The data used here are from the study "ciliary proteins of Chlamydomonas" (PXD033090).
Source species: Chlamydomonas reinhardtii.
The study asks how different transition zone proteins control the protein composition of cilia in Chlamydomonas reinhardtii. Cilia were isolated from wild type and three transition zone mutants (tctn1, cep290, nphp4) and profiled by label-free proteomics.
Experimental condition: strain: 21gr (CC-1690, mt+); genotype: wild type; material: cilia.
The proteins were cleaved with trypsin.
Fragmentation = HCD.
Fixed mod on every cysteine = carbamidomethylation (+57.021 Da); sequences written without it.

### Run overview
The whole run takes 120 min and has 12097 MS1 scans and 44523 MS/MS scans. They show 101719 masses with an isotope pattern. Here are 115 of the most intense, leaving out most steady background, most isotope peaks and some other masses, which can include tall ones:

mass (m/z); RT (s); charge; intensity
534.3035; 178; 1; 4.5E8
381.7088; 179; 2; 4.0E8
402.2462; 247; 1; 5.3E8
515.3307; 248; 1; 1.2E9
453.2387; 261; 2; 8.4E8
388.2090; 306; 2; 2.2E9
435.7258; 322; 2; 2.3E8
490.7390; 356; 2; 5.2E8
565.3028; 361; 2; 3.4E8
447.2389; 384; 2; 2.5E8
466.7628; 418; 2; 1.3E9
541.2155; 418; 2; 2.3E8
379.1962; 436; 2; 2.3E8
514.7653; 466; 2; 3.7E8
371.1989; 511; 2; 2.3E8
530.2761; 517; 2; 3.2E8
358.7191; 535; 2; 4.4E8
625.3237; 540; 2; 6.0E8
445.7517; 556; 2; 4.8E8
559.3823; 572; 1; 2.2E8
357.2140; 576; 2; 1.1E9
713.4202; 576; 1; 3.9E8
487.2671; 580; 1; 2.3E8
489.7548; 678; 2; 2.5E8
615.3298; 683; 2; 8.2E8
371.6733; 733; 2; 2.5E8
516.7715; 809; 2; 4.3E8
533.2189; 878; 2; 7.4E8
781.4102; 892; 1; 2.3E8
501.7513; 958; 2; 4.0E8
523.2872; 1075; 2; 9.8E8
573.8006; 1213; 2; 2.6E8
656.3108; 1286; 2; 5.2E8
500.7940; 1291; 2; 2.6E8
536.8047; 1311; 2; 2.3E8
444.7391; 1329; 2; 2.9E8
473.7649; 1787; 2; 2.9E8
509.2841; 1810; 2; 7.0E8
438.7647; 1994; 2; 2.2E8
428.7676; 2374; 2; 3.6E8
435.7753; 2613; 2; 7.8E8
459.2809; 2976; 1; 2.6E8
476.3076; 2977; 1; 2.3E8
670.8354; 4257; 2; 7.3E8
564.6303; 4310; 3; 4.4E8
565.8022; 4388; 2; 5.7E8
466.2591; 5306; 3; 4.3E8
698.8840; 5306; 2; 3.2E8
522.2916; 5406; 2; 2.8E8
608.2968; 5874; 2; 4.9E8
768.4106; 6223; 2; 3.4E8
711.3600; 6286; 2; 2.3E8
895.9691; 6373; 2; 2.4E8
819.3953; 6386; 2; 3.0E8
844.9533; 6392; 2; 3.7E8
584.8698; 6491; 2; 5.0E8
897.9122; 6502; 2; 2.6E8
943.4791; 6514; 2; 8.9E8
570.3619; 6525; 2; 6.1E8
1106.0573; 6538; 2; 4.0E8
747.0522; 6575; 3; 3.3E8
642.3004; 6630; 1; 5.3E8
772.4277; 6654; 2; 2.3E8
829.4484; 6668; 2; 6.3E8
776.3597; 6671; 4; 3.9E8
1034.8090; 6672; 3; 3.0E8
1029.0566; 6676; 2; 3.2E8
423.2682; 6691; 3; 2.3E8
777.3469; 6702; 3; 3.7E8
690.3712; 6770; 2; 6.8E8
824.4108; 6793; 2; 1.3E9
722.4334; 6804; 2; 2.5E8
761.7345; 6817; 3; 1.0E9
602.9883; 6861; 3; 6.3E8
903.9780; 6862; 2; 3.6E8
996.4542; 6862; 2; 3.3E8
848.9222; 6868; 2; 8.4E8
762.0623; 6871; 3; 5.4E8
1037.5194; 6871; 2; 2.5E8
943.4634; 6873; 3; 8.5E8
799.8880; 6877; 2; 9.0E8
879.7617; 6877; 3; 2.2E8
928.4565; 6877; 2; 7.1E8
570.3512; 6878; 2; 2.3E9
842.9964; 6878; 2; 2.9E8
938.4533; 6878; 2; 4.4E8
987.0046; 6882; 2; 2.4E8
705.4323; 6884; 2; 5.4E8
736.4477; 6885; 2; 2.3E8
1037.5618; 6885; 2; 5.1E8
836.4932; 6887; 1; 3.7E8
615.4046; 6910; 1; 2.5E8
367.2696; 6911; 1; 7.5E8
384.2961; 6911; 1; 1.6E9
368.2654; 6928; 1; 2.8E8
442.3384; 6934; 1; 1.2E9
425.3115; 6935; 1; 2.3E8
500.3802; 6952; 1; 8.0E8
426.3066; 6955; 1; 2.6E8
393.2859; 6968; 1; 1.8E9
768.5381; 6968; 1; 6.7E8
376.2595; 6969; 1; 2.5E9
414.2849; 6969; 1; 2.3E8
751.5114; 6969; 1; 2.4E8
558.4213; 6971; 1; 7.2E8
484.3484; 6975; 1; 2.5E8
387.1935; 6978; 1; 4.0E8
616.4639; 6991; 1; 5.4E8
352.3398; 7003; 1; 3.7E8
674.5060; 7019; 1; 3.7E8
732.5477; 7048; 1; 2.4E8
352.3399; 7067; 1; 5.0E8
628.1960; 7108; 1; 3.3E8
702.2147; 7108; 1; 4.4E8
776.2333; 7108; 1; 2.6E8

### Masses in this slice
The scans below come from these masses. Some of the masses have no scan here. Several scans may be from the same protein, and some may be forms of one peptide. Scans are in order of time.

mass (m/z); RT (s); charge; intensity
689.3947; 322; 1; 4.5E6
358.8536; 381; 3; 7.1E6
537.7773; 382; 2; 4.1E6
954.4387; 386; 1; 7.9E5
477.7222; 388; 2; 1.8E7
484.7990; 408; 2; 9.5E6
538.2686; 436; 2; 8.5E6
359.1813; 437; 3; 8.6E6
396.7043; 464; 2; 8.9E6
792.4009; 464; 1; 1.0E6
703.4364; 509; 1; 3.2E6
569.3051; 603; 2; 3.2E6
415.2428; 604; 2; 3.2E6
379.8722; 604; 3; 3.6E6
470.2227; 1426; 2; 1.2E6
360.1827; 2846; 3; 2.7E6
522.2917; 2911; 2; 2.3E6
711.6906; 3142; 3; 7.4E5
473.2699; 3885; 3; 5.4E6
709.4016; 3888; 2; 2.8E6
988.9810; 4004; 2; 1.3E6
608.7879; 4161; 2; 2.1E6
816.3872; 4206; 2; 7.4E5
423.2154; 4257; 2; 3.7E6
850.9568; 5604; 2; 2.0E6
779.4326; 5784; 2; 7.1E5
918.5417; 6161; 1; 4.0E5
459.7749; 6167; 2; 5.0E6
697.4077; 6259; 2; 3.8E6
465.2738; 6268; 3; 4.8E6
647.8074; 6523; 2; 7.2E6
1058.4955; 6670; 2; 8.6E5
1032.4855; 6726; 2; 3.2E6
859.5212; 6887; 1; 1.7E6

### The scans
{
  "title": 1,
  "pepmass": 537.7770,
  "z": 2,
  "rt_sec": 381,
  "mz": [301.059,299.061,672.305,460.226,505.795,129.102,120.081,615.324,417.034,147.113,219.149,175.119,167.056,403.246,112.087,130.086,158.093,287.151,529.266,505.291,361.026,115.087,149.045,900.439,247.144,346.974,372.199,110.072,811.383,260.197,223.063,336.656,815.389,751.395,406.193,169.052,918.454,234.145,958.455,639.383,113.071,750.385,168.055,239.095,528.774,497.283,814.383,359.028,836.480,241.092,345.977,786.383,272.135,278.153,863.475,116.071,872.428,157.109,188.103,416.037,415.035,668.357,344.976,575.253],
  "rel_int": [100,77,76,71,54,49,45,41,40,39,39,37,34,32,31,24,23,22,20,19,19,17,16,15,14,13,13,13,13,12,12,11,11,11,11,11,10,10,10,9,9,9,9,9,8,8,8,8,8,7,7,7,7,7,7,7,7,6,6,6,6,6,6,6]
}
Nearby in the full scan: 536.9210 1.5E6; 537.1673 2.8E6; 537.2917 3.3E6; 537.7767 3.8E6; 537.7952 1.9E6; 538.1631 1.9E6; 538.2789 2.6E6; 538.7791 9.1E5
Matched peaks: R-17 immonium = 112.087, F immonium = 120.081, y1-18 = 157.109, y1-17 = 158.093, y1 = 175.119, a2 = 219.149, b2 = 247.144, y3-17 = 272.135, y7^2 = 336.656, b3 = 403.246, y8-17^2 = 406.193, y5 = 460.226, prec-18^2 = 528.774, prec-17^2 = 529.266, y6 = 575.253, b5 = 615.324, y7 = 672.305, b7 = 786.383, y8-17 = 811.383, b9 = 900.439, y9-17 = 958.455
Proposed sequence: VFRPDGNGGR
How sure: 99%
Runners-up: n/a
Source protein: cGMP-dependent protein kinase (CPKG1, Q695H0)

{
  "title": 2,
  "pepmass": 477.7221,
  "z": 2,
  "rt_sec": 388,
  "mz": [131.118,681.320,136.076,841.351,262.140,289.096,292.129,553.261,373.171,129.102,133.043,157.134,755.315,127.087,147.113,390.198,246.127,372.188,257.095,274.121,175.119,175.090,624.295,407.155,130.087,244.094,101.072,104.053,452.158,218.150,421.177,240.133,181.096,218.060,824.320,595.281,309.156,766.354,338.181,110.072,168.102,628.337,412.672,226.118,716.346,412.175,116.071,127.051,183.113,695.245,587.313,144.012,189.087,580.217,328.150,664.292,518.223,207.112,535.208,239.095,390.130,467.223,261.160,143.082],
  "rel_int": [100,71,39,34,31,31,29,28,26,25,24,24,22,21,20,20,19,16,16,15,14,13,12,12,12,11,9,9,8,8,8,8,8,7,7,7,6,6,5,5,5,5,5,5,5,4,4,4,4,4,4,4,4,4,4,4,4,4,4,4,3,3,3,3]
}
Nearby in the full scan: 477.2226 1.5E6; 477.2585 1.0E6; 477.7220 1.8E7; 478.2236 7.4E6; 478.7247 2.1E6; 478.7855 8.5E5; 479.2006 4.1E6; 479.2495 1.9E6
Matched peaks: Q immonium = 101.072, y1-18 = 129.102, y1-17 = 130.087, C(cam) immonium = 133.043, Y immonium = 136.076, y1 = 147.113, internal-CG = 218.060, internal-QD = 244.094, a2 = 246.127, y2 = 262.140, b2 = 274.121, internal-CGA = 289.096, internal-YQ = 292.129, y3-18 = 372.188, y3-17 = 373.171, y3 = 390.198, internal-YQD = 407.155, y7-18^2 = 412.175, y7^2 = 421.177, internal-CGAY = 452.158, y4 = 553.261, y5 = 624.295, y6-17 = 664.292, y6 = 681.320, y7-17 = 824.320, y7 = 841.351
Proposed sequence: LCGAYQDK
How sure: 99%
Runners-up: n/a
Source protein: cGMP-dependent protein kinase (CPKG1, Q695H0)

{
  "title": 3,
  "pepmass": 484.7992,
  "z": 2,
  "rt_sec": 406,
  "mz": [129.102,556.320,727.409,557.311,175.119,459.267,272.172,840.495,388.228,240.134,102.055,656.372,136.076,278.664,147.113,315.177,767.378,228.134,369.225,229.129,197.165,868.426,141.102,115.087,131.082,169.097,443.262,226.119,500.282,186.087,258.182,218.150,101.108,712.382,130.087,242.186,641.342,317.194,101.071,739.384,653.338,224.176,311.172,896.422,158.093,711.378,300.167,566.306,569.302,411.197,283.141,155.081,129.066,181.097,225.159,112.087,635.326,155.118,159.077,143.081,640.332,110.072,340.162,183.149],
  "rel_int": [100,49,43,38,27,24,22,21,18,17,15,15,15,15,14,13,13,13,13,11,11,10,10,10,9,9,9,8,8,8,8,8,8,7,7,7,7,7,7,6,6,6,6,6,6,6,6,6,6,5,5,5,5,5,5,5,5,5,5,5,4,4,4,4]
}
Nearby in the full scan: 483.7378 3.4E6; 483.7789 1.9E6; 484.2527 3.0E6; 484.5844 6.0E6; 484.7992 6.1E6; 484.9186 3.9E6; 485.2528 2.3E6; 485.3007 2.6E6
Matched peaks: Q immonium = 101.071, a1 = 101.108, y1-18 = 129.102, y1-17 = 130.087, y1 = 147.113, y2 = 218.150, b2-18 = 224.176, b2-17 = 225.159, internal-AVG = 228.134, b2 = 242.186, internal-GPQ = 283.141, internal-VGGP = 311.172, internal-GGPQ = 340.162, y4 = 443.262, y5 = 500.282, y7 = 656.372, y8 = 727.409, y9 = 840.495
Proposed sequence: KLAVGGPQAK
How sure: 99%
Runners-up: n/a
Source protein: cGMP-dependent protein kinase (CPKG1, Q695H0)
Probably co-isolated: SARPPGSNEPAAAAR (3+, m/z 484.59): b2 = 159.077, y1 = 175.119, b3 = 315.177, y3 = 317.194, y4 = 388.228, y5 = 459.267, y6 = 556.320, b6 = 566.306, b7 = 653.338, b8 = 767.378, b9 = 896.422

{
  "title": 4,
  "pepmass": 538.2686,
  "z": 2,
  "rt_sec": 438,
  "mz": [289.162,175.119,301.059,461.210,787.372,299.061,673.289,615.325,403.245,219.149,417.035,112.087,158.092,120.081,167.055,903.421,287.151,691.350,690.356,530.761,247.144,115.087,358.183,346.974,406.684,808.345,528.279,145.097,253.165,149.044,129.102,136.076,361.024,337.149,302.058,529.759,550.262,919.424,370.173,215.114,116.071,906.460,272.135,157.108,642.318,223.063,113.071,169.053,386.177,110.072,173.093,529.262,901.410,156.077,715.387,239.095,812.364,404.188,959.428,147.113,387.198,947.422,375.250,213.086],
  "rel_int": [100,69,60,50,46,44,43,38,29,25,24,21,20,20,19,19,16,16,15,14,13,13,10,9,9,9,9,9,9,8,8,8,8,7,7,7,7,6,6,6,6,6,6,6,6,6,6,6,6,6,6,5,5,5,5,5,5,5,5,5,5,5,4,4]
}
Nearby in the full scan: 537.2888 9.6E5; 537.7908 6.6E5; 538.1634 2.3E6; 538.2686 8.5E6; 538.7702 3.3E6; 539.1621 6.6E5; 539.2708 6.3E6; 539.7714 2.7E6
Relative to scan 1, the neutral mass is about 0.98 Da heavier. The peaks in common include that scan's b2, b3, b5 and y1. Moved by the same mass, divided by the ion's charge: scan 1's b7 to 787.372, b9 to 901.410, y5 to 461.210, y7 to 673.289, y7^2 to 337.149.
Matched peaks: R-17 immonium = 112.087, F immonium = 120.081, y1-18 = 157.108, y1-17 = 158.092, y1 = 175.119, internal-PD = 213.086, y2-17 = 215.114, a2 = 219.149, b2 = 247.144, y3-17 = 272.135, y3 = 289.162, y7^2 = 337.149, a3 = 375.250, y4-18 = 386.177, b3 = 403.245, y4 = 404.188, y8-17^2 = 406.684, y5 = 461.210, prec-18^2 = 529.262, prec-17^2 = 529.759, b5 = 615.325, y7 = 673.289, b7 = 787.372, y8-17 = 812.364, b9 = 901.410, y9-17 = 959.428
Proposed sequence: VFRPDGN[Deamidated]GGR
How sure: 99%
Runners-up: n/a
Source protein: cGMP-dependent protein kinase (CPKG1, Q695H0)

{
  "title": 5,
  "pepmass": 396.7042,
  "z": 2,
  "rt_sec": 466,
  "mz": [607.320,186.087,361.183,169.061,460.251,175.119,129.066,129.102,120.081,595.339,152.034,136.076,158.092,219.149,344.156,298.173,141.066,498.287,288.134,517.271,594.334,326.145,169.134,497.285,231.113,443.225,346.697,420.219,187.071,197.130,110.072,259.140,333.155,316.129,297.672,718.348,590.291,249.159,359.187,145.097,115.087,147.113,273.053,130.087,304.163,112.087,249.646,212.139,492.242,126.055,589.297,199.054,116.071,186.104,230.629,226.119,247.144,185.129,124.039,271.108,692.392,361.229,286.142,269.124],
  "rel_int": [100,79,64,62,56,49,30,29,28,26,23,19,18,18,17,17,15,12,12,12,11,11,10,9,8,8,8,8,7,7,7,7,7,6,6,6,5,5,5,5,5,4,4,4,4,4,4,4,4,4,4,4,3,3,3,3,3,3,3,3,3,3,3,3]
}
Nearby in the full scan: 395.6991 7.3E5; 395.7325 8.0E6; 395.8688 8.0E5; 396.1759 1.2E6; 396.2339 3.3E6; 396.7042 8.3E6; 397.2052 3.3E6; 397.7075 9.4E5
Matched peaks: R-17 immonium = 112.087, F immonium = 120.081, a2 = 158.092, b2-17 = 169.061, y1 = 175.119, b2 = 186.087, internal-GE = 187.071, internal-FV-28 = 219.149, y4^2 = 230.629, internal-FV = 247.144, internal-VGE = 286.142, y2 = 304.163, b3-17 = 316.129, b3 = 333.155, y3-17 = 344.156, y6-18^2 = 359.187, y3 = 361.183, y4-17 = 443.225, y4 = 460.251, y5-17 = 590.291, y5 = 607.320, y6-17 = 718.348
Proposed sequence: GQFVGER
How sure: 99%
Runners-up: n/a
Source protein: cGMP-dependent protein kinase (CPKG1, Q695H0)

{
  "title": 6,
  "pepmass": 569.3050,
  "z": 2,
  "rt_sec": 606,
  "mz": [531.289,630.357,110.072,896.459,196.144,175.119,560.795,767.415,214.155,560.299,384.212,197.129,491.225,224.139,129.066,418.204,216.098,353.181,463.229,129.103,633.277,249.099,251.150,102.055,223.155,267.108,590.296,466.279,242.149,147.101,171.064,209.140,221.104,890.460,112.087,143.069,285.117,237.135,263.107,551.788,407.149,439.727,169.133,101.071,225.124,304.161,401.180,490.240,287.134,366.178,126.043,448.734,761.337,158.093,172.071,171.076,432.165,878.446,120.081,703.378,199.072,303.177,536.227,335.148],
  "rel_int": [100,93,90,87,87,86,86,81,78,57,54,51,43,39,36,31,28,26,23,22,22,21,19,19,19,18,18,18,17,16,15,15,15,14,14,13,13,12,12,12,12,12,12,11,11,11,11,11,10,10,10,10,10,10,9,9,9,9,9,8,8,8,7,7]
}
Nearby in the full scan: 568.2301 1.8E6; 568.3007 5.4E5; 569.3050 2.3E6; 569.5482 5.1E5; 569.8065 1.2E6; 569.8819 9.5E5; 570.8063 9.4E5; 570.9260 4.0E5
Matched peaks: a1 = 101.071, E immonium = 102.055, H immonium = 110.072, R-17 immonium = 112.087, y1-17 = 158.093, y1 = 175.119, internal-HV-28 = 209.140, a2 = 214.155, b2-18 = 224.139, b2-17 = 225.124, internal-HV = 237.135, b2 = 242.149, internal-EH-18 = 249.099, internal-EH = 267.108, y2-17 = 287.134, y2 = 304.161, b3-18 = 353.181, internal-EHV = 366.178, y6^2 = 384.212, y3-17 = 401.180, y3 = 418.204, y7-18^2 = 439.727, y7^2 = 448.734, b4-18 = 490.240, b4-17 = 491.225, y4 = 531.289, prec-18^2 = 560.299, prec-17^2 = 560.795, b5-17 = 590.296, y5 = 630.357, b6-17 = 703.378, y6 = 767.415, y7-18 = 878.446, y7 = 896.459
Proposed sequence: QIEHVINER
How sure: 99%
Runners-up: n/a
Source protein: cGMP-dependent protein kinase (CPKG1, Q695H0)

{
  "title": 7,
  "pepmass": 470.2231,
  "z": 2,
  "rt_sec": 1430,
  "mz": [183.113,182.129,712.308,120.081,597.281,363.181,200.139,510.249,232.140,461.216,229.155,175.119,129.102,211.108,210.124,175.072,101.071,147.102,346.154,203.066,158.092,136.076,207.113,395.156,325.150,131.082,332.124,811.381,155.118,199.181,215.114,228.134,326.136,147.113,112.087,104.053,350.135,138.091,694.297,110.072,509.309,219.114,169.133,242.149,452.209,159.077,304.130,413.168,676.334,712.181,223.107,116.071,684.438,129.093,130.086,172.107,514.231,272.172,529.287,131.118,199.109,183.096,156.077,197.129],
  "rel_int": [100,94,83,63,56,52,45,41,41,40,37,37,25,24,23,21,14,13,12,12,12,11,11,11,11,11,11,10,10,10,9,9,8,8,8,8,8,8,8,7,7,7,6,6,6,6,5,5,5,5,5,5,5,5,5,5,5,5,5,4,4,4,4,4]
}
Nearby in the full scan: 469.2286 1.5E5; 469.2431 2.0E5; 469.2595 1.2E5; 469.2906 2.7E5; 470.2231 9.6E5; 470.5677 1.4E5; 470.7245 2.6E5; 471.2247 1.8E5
Matched peaks: a1 = 101.071, M immonium = 104.053, R-17 immonium = 112.087, F immonium = 120.081, y1-17 = 158.092, internal-DS-28 = 175.072, y1 = 175.119, a2 = 200.139, internal-DS = 203.066, b2-18 = 210.124, b2-17 = 211.108, y2-17 = 215.114, b2 = 228.134, y2 = 232.140, b3-18 = 325.150, b3-17 = 326.136, internal-DSF-18 = 332.124, y3-17 = 346.154, internal-DSF = 350.135, y3 = 363.181, b4-17 = 413.168, prec-18^2 = 461.216, y4 = 510.249, y5 = 597.281, y6-18 = 694.297, y6 = 712.308, y7 = 811.381
Proposed sequence: QVDSFMGR
How sure: 99%
Runners-up: n/a
Source protein: cGMP-dependent protein kinase (CPKG1, Q695H0)

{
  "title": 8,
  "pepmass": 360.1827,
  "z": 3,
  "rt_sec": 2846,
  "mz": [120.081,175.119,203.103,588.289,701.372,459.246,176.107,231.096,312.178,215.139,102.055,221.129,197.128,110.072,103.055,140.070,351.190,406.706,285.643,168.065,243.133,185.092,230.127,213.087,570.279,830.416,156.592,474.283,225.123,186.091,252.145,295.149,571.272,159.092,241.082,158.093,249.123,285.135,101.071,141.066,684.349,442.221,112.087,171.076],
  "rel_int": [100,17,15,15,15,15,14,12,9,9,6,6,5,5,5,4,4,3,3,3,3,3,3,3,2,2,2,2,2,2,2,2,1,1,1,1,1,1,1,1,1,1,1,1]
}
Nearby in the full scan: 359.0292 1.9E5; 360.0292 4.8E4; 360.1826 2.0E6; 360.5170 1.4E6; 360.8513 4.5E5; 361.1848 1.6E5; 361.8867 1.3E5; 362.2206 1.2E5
Matched peaks: E immonium = 102.055, H immonium = 110.072, R-17 immonium = 112.087, F immonium = 120.081, y2^2 = 156.592, y1-17 = 158.093, y1 = 175.119, internal-TE-28 = 203.103, internal-TE-18 = 213.087, internal-EL-28 = 215.139, a2 = 221.129, internal-EL-18 = 225.123, y3^2 = 230.127, internal-TE = 231.096, internal-EL = 243.133, b2 = 249.123, internal-FH = 285.135, y4-18^2 = 285.643, y2-17 = 295.149, y2 = 312.178, y5^2 = 351.190, y6-18^2 = 406.706, y3-17 = 442.221, y3 = 459.246, y4-18 = 570.279, y4 = 588.289, y5-17 = 684.349, y5 = 701.372, y6 = 830.416
Proposed sequence: FTELEFHR
How sure: 99%
Runners-up: n/a
Source protein: cGMP-dependent protein kinase (CPKG1, Q695H0)

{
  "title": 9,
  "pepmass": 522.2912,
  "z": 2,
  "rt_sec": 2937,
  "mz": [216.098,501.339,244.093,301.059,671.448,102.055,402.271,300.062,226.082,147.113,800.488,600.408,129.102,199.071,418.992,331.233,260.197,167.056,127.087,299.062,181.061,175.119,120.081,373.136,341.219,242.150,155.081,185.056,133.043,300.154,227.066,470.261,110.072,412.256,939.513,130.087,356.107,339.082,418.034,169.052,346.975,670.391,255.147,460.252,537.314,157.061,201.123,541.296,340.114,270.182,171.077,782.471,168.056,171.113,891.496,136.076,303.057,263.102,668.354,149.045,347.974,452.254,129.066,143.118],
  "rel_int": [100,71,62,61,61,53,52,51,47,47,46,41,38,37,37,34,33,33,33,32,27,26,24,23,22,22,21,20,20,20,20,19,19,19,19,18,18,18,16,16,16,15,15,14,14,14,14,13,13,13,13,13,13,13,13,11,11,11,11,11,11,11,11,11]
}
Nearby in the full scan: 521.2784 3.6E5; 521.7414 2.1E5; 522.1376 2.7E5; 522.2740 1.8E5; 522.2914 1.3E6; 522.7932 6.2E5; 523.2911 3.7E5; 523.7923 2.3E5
Matched peaks: E immonium = 102.055, y1-18 = 129.102, y1-17 = 130.087, internal-AV-28 = 143.118, y1 = 147.113, internal-AV = 171.113, a2 = 216.098, b2-18 = 226.082, b2-17 = 227.066, internal-VAA = 242.150, b2 = 244.093, y2 = 260.197, internal-AVV = 270.182, internal-EAV = 300.154, y3 = 331.233, internal-AVVA = 341.219, b3-17 = 356.107, b3 = 373.136, y4 = 402.271, y5 = 501.339, y6 = 600.408, y7 = 671.448, y8-18 = 782.471, y8 = 800.488
Proposed sequence: NEEAVVAALK
How sure: 99%
Runners-up: n/a
Source protein: cGMP-dependent protein kinase (CPKG1, Q695H0)

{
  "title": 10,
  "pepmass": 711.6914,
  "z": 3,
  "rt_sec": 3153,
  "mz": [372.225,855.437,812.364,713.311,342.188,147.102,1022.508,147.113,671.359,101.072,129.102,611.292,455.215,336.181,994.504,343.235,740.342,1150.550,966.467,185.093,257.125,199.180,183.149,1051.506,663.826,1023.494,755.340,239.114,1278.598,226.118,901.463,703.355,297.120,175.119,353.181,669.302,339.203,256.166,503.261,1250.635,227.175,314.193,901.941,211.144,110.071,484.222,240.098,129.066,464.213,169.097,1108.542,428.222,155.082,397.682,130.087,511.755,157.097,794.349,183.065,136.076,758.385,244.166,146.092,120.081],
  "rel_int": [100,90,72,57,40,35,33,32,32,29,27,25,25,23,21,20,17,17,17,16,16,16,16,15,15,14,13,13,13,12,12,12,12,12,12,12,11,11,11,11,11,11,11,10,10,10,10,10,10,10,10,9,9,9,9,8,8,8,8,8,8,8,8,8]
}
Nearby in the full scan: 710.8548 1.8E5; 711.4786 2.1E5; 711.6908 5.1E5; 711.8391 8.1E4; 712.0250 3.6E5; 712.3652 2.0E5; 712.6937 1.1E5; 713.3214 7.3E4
Matched peaks: Q immonium = 101.072, internal-GA = 129.066, y1-18 = 129.102, y1-17 = 130.087, y1 = 147.113, internal-PG = 155.082, internal-PS-28 = 157.097, internal-PA = 169.097, internal-PL-28 = 183.149, internal-PS = 185.093, internal-PL = 211.144, internal-QP = 226.118, internal-QQ = 257.125, a3 = 314.193, y7^2 = 336.181, internal-PLQ = 339.203, b3 = 342.188, internal-PSPA = 353.181, y4 = 372.225, b9-18^2 = 397.682, y9^2 = 428.222, b10^2 = 455.215, internal-PSPAM = 484.222, y5 = 503.261, b11^2 = 511.755, b6 = 611.292, y7 = 671.359, b8 = 755.340, y8 = 758.385, b9-18 = 794.349, b9 = 812.364, y9 = 855.437, y10-17 = 966.467, a11 = 994.504, b11 = 1022.508, b12 = 1150.550
Proposed sequence: RGQPGDGSGPLQQPSPAMPGAK
How sure: 99%
Runners-up: n/a
Source protein: cGMP-dependent protein kinase (CPKG1, Q695H0)

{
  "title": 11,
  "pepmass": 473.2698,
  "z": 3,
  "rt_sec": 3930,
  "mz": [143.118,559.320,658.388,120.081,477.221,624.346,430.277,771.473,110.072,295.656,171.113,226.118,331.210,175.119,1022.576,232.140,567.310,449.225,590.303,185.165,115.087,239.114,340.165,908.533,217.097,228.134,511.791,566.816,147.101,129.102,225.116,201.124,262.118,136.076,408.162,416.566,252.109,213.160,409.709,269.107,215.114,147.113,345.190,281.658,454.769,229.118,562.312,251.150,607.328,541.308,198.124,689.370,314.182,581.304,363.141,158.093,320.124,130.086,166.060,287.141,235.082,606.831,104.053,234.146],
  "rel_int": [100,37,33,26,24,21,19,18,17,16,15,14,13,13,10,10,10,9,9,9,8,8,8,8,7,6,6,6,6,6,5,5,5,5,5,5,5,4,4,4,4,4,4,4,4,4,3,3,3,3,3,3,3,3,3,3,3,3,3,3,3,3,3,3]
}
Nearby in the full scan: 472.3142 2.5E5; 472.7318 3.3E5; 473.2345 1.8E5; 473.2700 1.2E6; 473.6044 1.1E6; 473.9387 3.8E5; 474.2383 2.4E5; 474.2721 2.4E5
Matched peaks: H immonium = 110.072, a2 = 143.118, y1-17 = 158.093, b2 = 171.113, y1 = 175.119, internal-LV-28 = 185.165, internal-PQ-28 = 198.124, internal-VE-28 = 201.124, internal-LV = 213.160, y2-17 = 215.114, internal-PQ = 226.118, internal-VE = 229.118, y2 = 232.140, internal-HL = 251.150, internal-NH = 252.109, y3-17 = 314.182, y3 = 331.210, y11^3 = 416.566, y4 = 430.277, y8^2 = 454.769, internal-PQNH = 477.221, y9^2 = 511.791, y5-18 = 541.308, y5 = 559.320, y10-18^2 = 566.816, y10-17^2 = 567.310, internal-PQNHL = 590.303, y11^2 = 624.346, y6 = 658.388, internal-PQNHLV = 689.370, y7 = 771.473, y8 = 908.533, y9 = 1022.576
Proposed sequence: GIPQNHLVEVVGR
How sure: 99%
Runners-up: n/a
Source protein: cGMP-dependent protein kinase (CPKG1, Q695H0)

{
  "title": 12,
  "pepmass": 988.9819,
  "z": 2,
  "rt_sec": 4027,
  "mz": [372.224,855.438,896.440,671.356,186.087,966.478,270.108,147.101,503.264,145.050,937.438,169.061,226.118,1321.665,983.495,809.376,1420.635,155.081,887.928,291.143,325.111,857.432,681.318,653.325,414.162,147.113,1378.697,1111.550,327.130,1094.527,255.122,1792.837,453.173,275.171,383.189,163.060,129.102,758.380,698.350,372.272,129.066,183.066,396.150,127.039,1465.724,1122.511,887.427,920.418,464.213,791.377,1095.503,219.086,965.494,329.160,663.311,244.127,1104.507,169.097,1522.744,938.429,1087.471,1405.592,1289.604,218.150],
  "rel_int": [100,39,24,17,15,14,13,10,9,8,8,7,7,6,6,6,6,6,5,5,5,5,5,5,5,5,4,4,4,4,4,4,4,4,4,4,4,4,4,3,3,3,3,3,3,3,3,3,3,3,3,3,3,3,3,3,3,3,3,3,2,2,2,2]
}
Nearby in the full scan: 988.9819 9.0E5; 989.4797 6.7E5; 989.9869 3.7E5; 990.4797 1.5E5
Compared with scan 10, the neutral mass is about 156.10 Da lighter. Recurring here: that scan's y1, y4, y5, y7, y8 and y9. Shifted by that mass: scan 10's b3 to 186.087 (b2 here).
Matched peaks: internal-GA = 129.066, y1-18 = 129.102, y1 = 147.113, internal-PG = 155.081, b2-17 = 169.061, internal-PA = 169.097, b2 = 186.087, y2 = 218.150, internal-QP = 226.118, internal-PGD = 270.108, y3 = 275.171, internal-PGDG = 327.130, y4 = 372.224, internal-PGDGS = 414.162, y5 = 503.264, y7 = 671.356, y8 = 758.380, y9 = 855.438, y19-18^2 = 887.427, y19-17^2 = 887.928, y19^2 = 896.440, y10-18 = 965.494, y10-17 = 966.478, y10 = 983.495, y11-17 = 1094.527, b12-18 = 1104.507, y11 = 1111.550, b12 = 1122.511, y14 = 1378.697, y15 = 1465.724, y16 = 1522.744
Proposed sequence: GQPGDGSGPLQQPSPAMPGAK
How sure: 99%
Runners-up: n/a
Source protein: cGMP-dependent protein kinase (CPKG1, Q695H0)

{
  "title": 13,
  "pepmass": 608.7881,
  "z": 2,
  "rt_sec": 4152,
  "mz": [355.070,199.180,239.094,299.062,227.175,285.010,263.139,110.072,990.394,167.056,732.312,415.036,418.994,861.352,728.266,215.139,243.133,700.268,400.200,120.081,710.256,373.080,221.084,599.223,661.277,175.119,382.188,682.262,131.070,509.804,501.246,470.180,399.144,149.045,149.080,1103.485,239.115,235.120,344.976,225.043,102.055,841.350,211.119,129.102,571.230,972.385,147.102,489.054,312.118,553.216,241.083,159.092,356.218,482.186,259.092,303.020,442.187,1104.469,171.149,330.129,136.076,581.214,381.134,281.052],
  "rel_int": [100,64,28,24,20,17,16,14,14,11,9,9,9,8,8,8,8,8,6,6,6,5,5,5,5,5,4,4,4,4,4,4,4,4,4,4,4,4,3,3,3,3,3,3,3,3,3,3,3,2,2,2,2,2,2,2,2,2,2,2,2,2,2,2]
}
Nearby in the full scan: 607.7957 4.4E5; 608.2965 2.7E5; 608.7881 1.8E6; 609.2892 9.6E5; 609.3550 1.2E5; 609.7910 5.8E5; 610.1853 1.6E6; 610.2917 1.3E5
Matched peaks: E immonium = 102.055, H immonium = 110.072, F immonium = 120.081, a2 = 199.180, b2 = 227.175, y2 = 263.139, internal-EEA-18 = 312.118, internal-EEA = 330.129, b3 = 356.218, internal-CTH-18 = 381.134, y3-18 = 382.188, internal-CTH = 399.144, y3 = 400.200, internal-ACTH = 470.180, y4 = 501.246, y5 = 661.277, y6 = 732.312, y7 = 861.352, y8-18 = 972.385, y8 = 990.394, y9 = 1103.485
Proposed sequence: ILEEACTHPF
How sure: 99%
Runners-up: n/a
Source protein: cGMP-dependent protein kinase (CPKG1, Q695H0)

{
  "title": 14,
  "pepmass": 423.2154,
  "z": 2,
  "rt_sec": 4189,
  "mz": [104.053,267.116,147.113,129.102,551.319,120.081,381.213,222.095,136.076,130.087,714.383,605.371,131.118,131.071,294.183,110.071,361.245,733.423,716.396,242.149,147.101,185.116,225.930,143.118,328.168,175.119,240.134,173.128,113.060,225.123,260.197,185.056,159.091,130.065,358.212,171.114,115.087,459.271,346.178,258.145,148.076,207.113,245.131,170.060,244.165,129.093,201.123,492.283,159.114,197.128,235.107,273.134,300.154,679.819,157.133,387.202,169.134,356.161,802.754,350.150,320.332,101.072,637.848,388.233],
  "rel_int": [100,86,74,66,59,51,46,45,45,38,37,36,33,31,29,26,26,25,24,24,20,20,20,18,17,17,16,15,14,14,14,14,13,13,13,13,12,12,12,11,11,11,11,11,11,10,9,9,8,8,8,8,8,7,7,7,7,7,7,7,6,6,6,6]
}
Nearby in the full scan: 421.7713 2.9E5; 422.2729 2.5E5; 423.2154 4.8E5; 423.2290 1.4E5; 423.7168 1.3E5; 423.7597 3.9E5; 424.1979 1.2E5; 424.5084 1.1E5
Matched peaks: M immonium = 104.053, F immonium = 120.081, y1-18 = 129.102, y1-17 = 130.087, Y immonium = 136.076, internal-GI-28 = 143.118, y1 = 147.113, internal-GI = 171.114, internal-IS-28 = 173.128, internal-IS = 201.123, internal-SF-28 = 207.113, internal-SF = 235.107, internal-GIS-18 = 240.134, internal-GIS = 258.145, a2 = 267.116, y2 = 294.183, y3 = 381.213, y5 = 551.319, y6 = 714.383
Proposed sequence: MYGISFK
How sure: 95%
Runners-up: n/a
Source protein: cGMP-dependent protein kinase (CPKG1, Q695H0)
Probably co-isolated: IQLMTLK (2+, m/z 423.76): b2 = 242.149, y2 = 260.197, y3 = 361.245, y4 = 492.283, y5 = 605.371, y6 = 733.423

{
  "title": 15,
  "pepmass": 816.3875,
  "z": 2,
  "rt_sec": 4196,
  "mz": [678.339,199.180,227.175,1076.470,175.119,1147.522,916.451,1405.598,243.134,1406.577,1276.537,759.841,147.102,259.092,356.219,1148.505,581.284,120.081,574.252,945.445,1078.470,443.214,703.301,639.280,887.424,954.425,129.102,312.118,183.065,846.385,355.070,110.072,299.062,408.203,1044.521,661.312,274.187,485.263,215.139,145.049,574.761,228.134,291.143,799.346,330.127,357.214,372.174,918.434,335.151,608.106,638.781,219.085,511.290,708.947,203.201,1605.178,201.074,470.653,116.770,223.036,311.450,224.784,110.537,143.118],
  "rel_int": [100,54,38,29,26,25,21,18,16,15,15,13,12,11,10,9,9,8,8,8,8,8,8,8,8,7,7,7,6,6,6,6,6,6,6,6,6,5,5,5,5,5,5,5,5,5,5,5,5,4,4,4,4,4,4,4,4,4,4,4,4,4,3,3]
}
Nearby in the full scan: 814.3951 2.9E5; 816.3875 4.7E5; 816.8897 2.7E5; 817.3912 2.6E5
Against scan 13, the neutral mass is about 415.20 Da heavier. Shared peaks include that scan's b2 and b3. Moved by the same mass: scan 13's y2 to 678.339 (y5 here), y4 to 916.451 (y7 here), y5 to 1076.470 (y8 here), y6 to 1147.522 (y9 here), y7 to 1276.537 (y10 here).
Matched peaks: H immonium = 110.072, F immonium = 120.081, y1 = 175.119, a2 = 199.180, internal-LE-28 = 215.139, b2 = 227.175, internal-LE = 243.134, internal-EE = 259.092, y2 = 274.187, internal-EEA-18 = 312.118, internal-EEA = 330.127, b3 = 356.219, internal-LEE = 372.174, y6^2 = 408.203, internal-LEEA = 443.214, b4 = 485.263, y9^2 = 574.252, y4 = 581.284, y10^2 = 638.781, y5-17 = 661.312, y5 = 678.339, y11^2 = 703.301, y12^2 = 759.841, y7 = 916.451, b8 = 954.425, y8 = 1076.470, y9 = 1147.522, y10 = 1276.537, y11 = 1405.598
Proposed sequence: ILEEACTHPFCVR
How sure: 99%
Runners-up: n/a
Source protein: cGMP-dependent protein kinase (CPKG1, Q695H0)

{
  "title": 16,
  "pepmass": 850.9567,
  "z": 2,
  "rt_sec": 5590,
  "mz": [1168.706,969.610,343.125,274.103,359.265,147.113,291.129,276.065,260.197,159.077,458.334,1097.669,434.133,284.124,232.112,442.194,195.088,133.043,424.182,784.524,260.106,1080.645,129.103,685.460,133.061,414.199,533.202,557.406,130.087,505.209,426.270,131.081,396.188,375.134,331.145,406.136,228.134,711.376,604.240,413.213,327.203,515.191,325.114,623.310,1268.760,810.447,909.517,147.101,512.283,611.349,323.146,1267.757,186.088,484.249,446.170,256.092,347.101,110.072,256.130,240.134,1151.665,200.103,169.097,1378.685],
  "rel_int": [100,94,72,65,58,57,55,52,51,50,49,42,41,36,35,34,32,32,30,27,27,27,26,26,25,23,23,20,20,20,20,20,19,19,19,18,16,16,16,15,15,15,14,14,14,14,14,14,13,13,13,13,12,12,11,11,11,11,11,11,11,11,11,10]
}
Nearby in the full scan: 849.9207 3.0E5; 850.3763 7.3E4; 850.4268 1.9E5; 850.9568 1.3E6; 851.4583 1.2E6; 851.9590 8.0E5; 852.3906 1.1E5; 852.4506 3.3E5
Matched peaks: y1-18 = 129.103, y1-17 = 130.087, a2 = 131.081, C(cam) immonium = 133.043, y1 = 147.113, b2 = 159.077, internal-QG = 186.088, internal-AQ = 200.103, internal-QV = 228.134, internal-CV-28 = 232.112, b3-18 = 256.092, internal-CV = 260.106, y2 = 260.197, b3 = 274.103, internal-DC = 276.065, internal-VQV = 327.203, internal-CVA = 331.145, internal-ADC = 347.101, y3 = 359.265, internal-DCV = 375.134, a4 = 406.136, internal-QGQV = 413.213, internal-VQVV = 426.270, b4 = 434.133, internal-ADCV = 446.170, y4 = 458.334, a5 = 505.209, b5-18 = 515.191, b5 = 533.202, y5 = 557.406, b6 = 604.240, y6 = 685.460, y7 = 784.524, y9 = 969.610, y10-17 = 1080.645, y10 = 1097.669, y11 = 1168.706
Proposed sequence: SADCVAQGQVQVVVLK
How sure: 99%
Runners-up: n/a
Source protein: cGMP-dependent protein kinase (CPKG1, Q695H0)

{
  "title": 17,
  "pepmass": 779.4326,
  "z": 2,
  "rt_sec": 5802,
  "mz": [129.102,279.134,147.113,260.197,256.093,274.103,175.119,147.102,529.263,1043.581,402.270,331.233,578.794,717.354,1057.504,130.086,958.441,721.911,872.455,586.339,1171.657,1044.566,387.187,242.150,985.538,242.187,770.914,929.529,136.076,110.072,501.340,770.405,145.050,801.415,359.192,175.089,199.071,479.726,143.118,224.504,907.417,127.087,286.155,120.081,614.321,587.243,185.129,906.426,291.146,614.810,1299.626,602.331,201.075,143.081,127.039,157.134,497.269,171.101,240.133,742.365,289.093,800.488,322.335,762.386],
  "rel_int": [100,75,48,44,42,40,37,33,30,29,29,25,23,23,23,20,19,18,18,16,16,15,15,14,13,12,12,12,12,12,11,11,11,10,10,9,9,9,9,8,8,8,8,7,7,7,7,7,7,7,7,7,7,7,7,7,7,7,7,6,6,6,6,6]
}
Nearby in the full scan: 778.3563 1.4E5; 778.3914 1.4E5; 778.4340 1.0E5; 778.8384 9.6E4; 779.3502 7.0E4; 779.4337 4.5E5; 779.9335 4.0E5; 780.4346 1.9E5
Relative to scan 9, this peptide measures about 514.28 Da heavier. The peaks in common include scan 9's y1, y2, y3, y4, y5 and y8.
Matched peaks: y1-18 = 129.102, y1-17 = 130.086, internal-AA = 143.081, y1 = 147.113, internal-AL-28 = 157.134, internal-AL = 185.129, b2-18 = 199.071, internal-VAA = 242.150, y2-18 = 242.187, b3-18 = 256.093, y2 = 260.197, b3 = 274.103, y3 = 331.233, a4 = 359.192, b4 = 387.187, y4 = 402.270, b9^2 = 479.726, b5-18 = 497.269, y5 = 501.340, b10^2 = 529.263, b11^2 = 578.794, y11^2 = 586.339, b12^2 = 614.321, y14^2 = 721.911, prec-17^2 = 770.914, y8 = 800.488, y9 = 929.529, b9 = 958.441, y10 = 1043.581, b10 = 1057.504, y11 = 1171.657
Proposed sequence: DTGLKNEEAVVAALK
How sure: 99%
Runners-up: n/a
Source protein: cGMP-dependent protein kinase (CPKG1, Q695H0)

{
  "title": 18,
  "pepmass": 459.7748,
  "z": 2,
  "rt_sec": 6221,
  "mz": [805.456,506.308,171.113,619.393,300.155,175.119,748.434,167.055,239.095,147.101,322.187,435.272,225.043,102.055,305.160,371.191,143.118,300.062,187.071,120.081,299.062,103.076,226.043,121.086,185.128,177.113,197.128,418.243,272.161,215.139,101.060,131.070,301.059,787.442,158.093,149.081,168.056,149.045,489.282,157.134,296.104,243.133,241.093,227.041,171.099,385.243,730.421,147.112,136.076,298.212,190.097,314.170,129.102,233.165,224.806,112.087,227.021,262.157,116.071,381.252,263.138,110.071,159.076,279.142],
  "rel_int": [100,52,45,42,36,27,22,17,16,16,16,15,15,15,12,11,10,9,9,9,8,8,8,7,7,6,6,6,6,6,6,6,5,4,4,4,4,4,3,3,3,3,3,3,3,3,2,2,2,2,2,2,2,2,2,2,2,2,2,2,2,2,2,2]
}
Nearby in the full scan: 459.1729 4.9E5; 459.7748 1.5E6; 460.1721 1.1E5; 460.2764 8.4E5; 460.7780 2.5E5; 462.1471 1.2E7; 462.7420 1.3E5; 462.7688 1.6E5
Matched peaks: E immonium = 102.055, R-17 immonium = 112.087, F immonium = 120.081, a2 = 143.118, internal-IA-28 = 157.134, y1-17 = 158.093, internal-GE-28 = 159.076, b2 = 171.113, y1 = 175.119, internal-IA = 185.128, internal-GE = 187.071, internal-EI-28 = 215.139, internal-EI = 243.133, a3 = 272.161, internal-IAL = 298.212, b3 = 300.155, y2-17 = 305.160, internal-EIA = 314.170, y2 = 322.187, internal-GEIA = 371.191, y3-17 = 418.243, y3 = 435.272, y4-17 = 489.282, y4 = 506.308, y5 = 619.393, y6-18 = 730.421, y6 = 748.434, y7-18 = 787.442, y7 = 805.456
Proposed sequence: IGEIALFR
How sure: 99%
Runners-up: n/a
Source protein: cGMP-dependent protein kinase (CPKG1, Q695H0)

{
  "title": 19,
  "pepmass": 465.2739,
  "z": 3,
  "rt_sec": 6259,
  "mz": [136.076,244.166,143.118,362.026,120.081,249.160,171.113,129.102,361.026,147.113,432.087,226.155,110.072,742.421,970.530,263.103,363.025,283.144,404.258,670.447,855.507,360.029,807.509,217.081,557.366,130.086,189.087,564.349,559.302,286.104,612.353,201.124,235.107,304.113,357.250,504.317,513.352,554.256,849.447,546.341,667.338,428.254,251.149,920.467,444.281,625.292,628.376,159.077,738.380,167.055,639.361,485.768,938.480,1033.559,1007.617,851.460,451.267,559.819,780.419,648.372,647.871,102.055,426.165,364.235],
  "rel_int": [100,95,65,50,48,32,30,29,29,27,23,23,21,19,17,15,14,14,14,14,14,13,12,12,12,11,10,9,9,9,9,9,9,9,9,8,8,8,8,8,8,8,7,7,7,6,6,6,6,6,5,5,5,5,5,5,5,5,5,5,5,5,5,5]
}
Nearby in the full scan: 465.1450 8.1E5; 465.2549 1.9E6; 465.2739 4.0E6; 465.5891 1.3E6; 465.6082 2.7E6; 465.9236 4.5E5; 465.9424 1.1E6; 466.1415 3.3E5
Matched peaks: E immonium = 102.055, H immonium = 110.072, y1-18 = 129.102, y1-17 = 130.086, a2 = 143.118, y1 = 147.113, b2 = 171.113, y2-18 = 226.155, y2 = 244.166, internal-SES-18 = 286.104, internal-SES = 304.113, y3 = 357.250, internal-LHL = 364.235, y7^2 = 404.258, y4 = 444.281, internal-SLHL = 451.267, y9^2 = 504.317, y5 = 557.366, y11^2 = 612.353, y12-17^2 = 639.361, y12^2 = 647.871, y12^2 iso1 = 648.372, y6 = 670.447, y7 = 807.509, y9 = 1007.617
Proposed sequence: VASESLHLLSLPK
How sure: 99%
Runners-up: n/a
Source protein: cGMP-dependent protein kinase (CPKG1, Q695H0)
Probably co-isolated: LYFDLNDRPLK (3+, m/z 465.25): y4 = 513.352, y5 = 628.376, y6 = 742.421, y7 = 855.507, y8 = 970.530

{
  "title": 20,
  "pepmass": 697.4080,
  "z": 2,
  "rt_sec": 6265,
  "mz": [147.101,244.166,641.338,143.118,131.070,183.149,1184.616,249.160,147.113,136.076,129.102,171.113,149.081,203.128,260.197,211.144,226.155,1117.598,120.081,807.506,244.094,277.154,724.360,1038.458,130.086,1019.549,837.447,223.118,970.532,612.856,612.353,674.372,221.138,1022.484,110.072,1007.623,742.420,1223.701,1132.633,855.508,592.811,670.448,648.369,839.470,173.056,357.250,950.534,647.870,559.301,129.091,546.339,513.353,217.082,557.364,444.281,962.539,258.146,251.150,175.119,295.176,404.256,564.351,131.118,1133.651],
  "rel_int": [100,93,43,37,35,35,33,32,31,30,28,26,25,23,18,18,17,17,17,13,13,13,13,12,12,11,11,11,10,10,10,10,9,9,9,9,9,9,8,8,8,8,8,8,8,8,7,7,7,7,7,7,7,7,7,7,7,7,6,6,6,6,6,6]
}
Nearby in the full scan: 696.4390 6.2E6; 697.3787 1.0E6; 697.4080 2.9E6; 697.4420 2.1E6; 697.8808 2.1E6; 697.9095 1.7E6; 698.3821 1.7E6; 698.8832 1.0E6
The same neutral mass as scan 19, at another charge and at about the same time. Recurring here: scan 19's y4, y5, y6, y7, y7^2, y9, y11^2 and y12^2.
Matched peaks: H immonium = 110.072, y1-18 = 129.102, y1-17 = 130.086, a2 = 143.118, y1 = 147.113, b2 = 171.113, y2-18 = 226.155, y2 = 244.166, b3 = 258.146, y3 = 357.250, y7^2 = 404.256, y4 = 444.281, y5 = 557.364, y11^2 = 612.353, y11^2 iso1 = 612.856, y12^2 = 647.870, y12^2 iso1 = 648.369, y6 = 670.448, b7 = 724.360, y7 = 807.506, b8 = 837.447, b9 = 950.534, y9 = 1007.623, b10-18 = 1019.549, b11-18 = 1132.633, y11 = 1223.701
Proposed sequence: VASESLHLLSLPK
How sure: 99%
Runners-up: n/a
Source protein: cGMP-dependent protein kinase (CPKG1, Q695H0)

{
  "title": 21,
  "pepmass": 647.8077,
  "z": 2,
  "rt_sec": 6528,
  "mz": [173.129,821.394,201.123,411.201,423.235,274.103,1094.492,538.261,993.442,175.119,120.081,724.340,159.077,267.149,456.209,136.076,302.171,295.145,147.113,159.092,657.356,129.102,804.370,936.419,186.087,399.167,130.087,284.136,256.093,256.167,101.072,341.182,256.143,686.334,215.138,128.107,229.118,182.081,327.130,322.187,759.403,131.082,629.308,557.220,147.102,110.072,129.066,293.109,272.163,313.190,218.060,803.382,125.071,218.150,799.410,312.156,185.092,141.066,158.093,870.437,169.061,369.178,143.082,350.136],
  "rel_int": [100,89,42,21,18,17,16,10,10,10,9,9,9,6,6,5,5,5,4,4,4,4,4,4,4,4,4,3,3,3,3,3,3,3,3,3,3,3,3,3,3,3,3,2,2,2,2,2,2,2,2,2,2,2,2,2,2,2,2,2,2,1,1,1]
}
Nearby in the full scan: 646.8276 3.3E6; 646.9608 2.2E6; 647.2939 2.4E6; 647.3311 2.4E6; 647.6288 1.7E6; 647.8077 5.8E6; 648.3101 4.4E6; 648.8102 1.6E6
Matched peaks: F immonium = 120.081, internal-TG-28 = 131.082, internal-TG-18 = 141.066, y1-17 = 158.093, internal-TG = 159.077, W immonium = 159.092, a2 = 173.129, y1 = 175.119, b2 = 201.123, internal-LT = 215.138, internal-TGD-18 = 256.093, internal-TGD = 274.103, b3 = 302.171, y2 = 322.187, b4-18 = 341.182, internal-DPW = 399.167, y6^2 = 411.201, y3 = 423.235, b5-18 = 456.209, y4 = 538.261, y5 = 724.340, y6-18 = 803.382, y6-17 = 804.370, y6 = 821.394, y7 = 936.419, y8 = 993.442, y9 = 1094.492
Proposed sequence: SLTGDPWDTFR
How sure: 99%
Runners-up: n/a
Source protein: cGMP-dependent protein kinase (CPKG1, Q695H0)

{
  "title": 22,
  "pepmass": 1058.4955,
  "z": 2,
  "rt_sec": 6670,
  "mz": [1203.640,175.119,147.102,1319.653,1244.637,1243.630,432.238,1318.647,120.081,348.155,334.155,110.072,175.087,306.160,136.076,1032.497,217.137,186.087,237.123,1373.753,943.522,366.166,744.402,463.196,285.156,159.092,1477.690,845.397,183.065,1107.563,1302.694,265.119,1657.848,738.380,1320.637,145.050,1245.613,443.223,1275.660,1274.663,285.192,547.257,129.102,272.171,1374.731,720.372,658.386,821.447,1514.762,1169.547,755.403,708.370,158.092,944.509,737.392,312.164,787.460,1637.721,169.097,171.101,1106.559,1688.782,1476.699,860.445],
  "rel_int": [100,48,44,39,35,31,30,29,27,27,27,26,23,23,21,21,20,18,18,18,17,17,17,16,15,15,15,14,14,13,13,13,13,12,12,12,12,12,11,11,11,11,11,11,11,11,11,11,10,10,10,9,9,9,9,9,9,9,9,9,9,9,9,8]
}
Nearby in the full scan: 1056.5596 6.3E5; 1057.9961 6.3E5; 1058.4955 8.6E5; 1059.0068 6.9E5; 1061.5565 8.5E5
Matched peaks: Y immonium = 136.076, y1-17 = 158.092, y1 = 175.119, a2 = 237.123, b2 = 265.119, y2 = 306.160, b3-18 = 348.155, b3 = 366.166, y6 = 744.402, y9 = 1107.563, y11 = 1319.653, y13 = 1477.690, y14 = 1637.721
Proposed sequence: TYTICGTPDYQ[Deamidated]APEVIMR
How sure: 90%
Runners-up: n/a
Source protein: cGMP-dependent protein kinase (CPKG1, Q695H0)

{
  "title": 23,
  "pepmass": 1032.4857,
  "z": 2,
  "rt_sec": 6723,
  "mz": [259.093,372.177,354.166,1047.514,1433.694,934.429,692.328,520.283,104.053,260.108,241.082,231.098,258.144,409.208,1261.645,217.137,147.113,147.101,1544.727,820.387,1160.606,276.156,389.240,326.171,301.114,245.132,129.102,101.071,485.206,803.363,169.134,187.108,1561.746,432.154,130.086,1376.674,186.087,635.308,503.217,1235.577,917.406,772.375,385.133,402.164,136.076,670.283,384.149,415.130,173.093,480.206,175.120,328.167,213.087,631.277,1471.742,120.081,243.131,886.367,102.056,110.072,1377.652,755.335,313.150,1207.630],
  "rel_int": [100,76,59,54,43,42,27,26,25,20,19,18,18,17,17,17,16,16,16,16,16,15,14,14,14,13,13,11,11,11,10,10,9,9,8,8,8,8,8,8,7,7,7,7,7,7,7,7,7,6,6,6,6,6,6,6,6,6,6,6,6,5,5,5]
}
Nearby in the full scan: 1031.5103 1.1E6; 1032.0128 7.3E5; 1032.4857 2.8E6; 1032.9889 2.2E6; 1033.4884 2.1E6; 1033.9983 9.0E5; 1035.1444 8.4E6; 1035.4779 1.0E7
Matched peaks: Q immonium = 101.071, a1 = 102.056, M immonium = 104.053, y1-18 = 129.102, y1-17 = 130.086, y1 = 147.113, internal-QG = 186.087, internal-LM-28 = 217.137, a2 = 231.098, b2-18 = 241.082, internal-LM = 245.132, y2-18 = 258.144, b2 = 259.093, internal-MQ = 260.108, y2 = 276.156, internal-QGD = 301.114, b3-18 = 354.166, b3 = 372.177, y3 = 389.240, internal-QGDT = 402.164, internal-MQGD = 432.154, b4-18 = 485.206, b4 = 503.217, y4 = 520.283, b5 = 631.277, y5 = 635.308, b6-18 = 670.283, y6 = 692.328, y14-18^2 = 772.375, y7-17 = 803.363, y7 = 820.387, b8-18 = 886.367, y8-17 = 917.406, y8 = 934.429, y9 = 1047.514, y10 = 1160.606, y11 = 1261.645, y12 = 1376.674, y13 = 1433.694, y14-17 = 1544.727, y14 = 1561.746
Proposed sequence: EELMQGDTILNQGDMLEK
How sure: 99%
Runners-up: n/a
Source protein: cGMP-dependent protein kinase (CPKG1, Q695H0)

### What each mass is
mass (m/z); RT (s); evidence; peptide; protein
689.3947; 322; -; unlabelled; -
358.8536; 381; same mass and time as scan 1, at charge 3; VFRPDGNGGR; CPKG1
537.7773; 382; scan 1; VFRPDGNGGR; CPKG1
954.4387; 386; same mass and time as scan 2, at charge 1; LCGAYQDK; CPKG1
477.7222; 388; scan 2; LCGAYQDK; CPKG1
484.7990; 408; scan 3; KLAVGGPQAK; CPKG1
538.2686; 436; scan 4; VFRPDGN[Deamidated]GGR; CPKG1
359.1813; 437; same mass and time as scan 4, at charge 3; VFRPDGN[Deamidated]GGR; CPKG1
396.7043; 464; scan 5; GQFVGER; CPKG1
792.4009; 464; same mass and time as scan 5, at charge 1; GQFVGER; CPKG1
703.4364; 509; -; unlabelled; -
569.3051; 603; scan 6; QIEHVINER; CPKG1
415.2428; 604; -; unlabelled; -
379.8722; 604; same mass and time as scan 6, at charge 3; QIEHVINER; CPKG1
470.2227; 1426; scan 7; QVDSFMGR; CPKG1
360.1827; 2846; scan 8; FTELEFHR; CPKG1
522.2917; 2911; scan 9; NEEAVVAALK; CPKG1
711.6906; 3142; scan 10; RGQPGDGSGPLQQPSPAMPGAK; CPKG1
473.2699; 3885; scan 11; GIPQNHLVEVVGR; CPKG1
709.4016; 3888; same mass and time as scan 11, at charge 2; GIPQNHLVEVVGR; CPKG1
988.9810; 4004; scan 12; GQPGDGSGPLQQPSPAMPGAK; CPKG1
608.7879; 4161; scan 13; ILEEACTHPF; CPKG1
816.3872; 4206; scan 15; ILEEACTHPFCVR; CPKG1
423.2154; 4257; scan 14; MYGISFK; CPKG1
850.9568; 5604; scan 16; SADCVAQGQVQVVVLK; CPKG1
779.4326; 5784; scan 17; DTGLKNEEAVVAALK; CPKG1
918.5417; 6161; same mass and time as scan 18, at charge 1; IGEIALFR; CPKG1
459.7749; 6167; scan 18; IGEIALFR; CPKG1
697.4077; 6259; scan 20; VASESLHLLSLPK; CPKG1
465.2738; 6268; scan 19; VASESLHLLSLPK; CPKG1
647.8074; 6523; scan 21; SLTGDPWDTFR; CPKG1
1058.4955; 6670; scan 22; TYTICGTPDYQ[Deamidated]APEVIMR; CPKG1
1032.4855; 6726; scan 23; EELMQGDTILNQGDMLEK; CPKG1
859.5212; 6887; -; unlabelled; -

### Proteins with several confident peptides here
- Scans 1, 2, 3, 4, 5, 6, 7, 8, 9, 10, 11, 12, 13, 14, 15, 16, 17, 18, 19, 20, 21, 22 and 23: 21 peptides of cGMP-dependent protein kinase (CPKG1, Q695H0). These scans cover residues 64-85, 107-116, 169-188, 349-358, 367-373, 382-397, 447-464, 470-477, 514-526, 528-550, 700-707, 744-752, 754-774, 857-874 and 902-912 of its 1027 residues.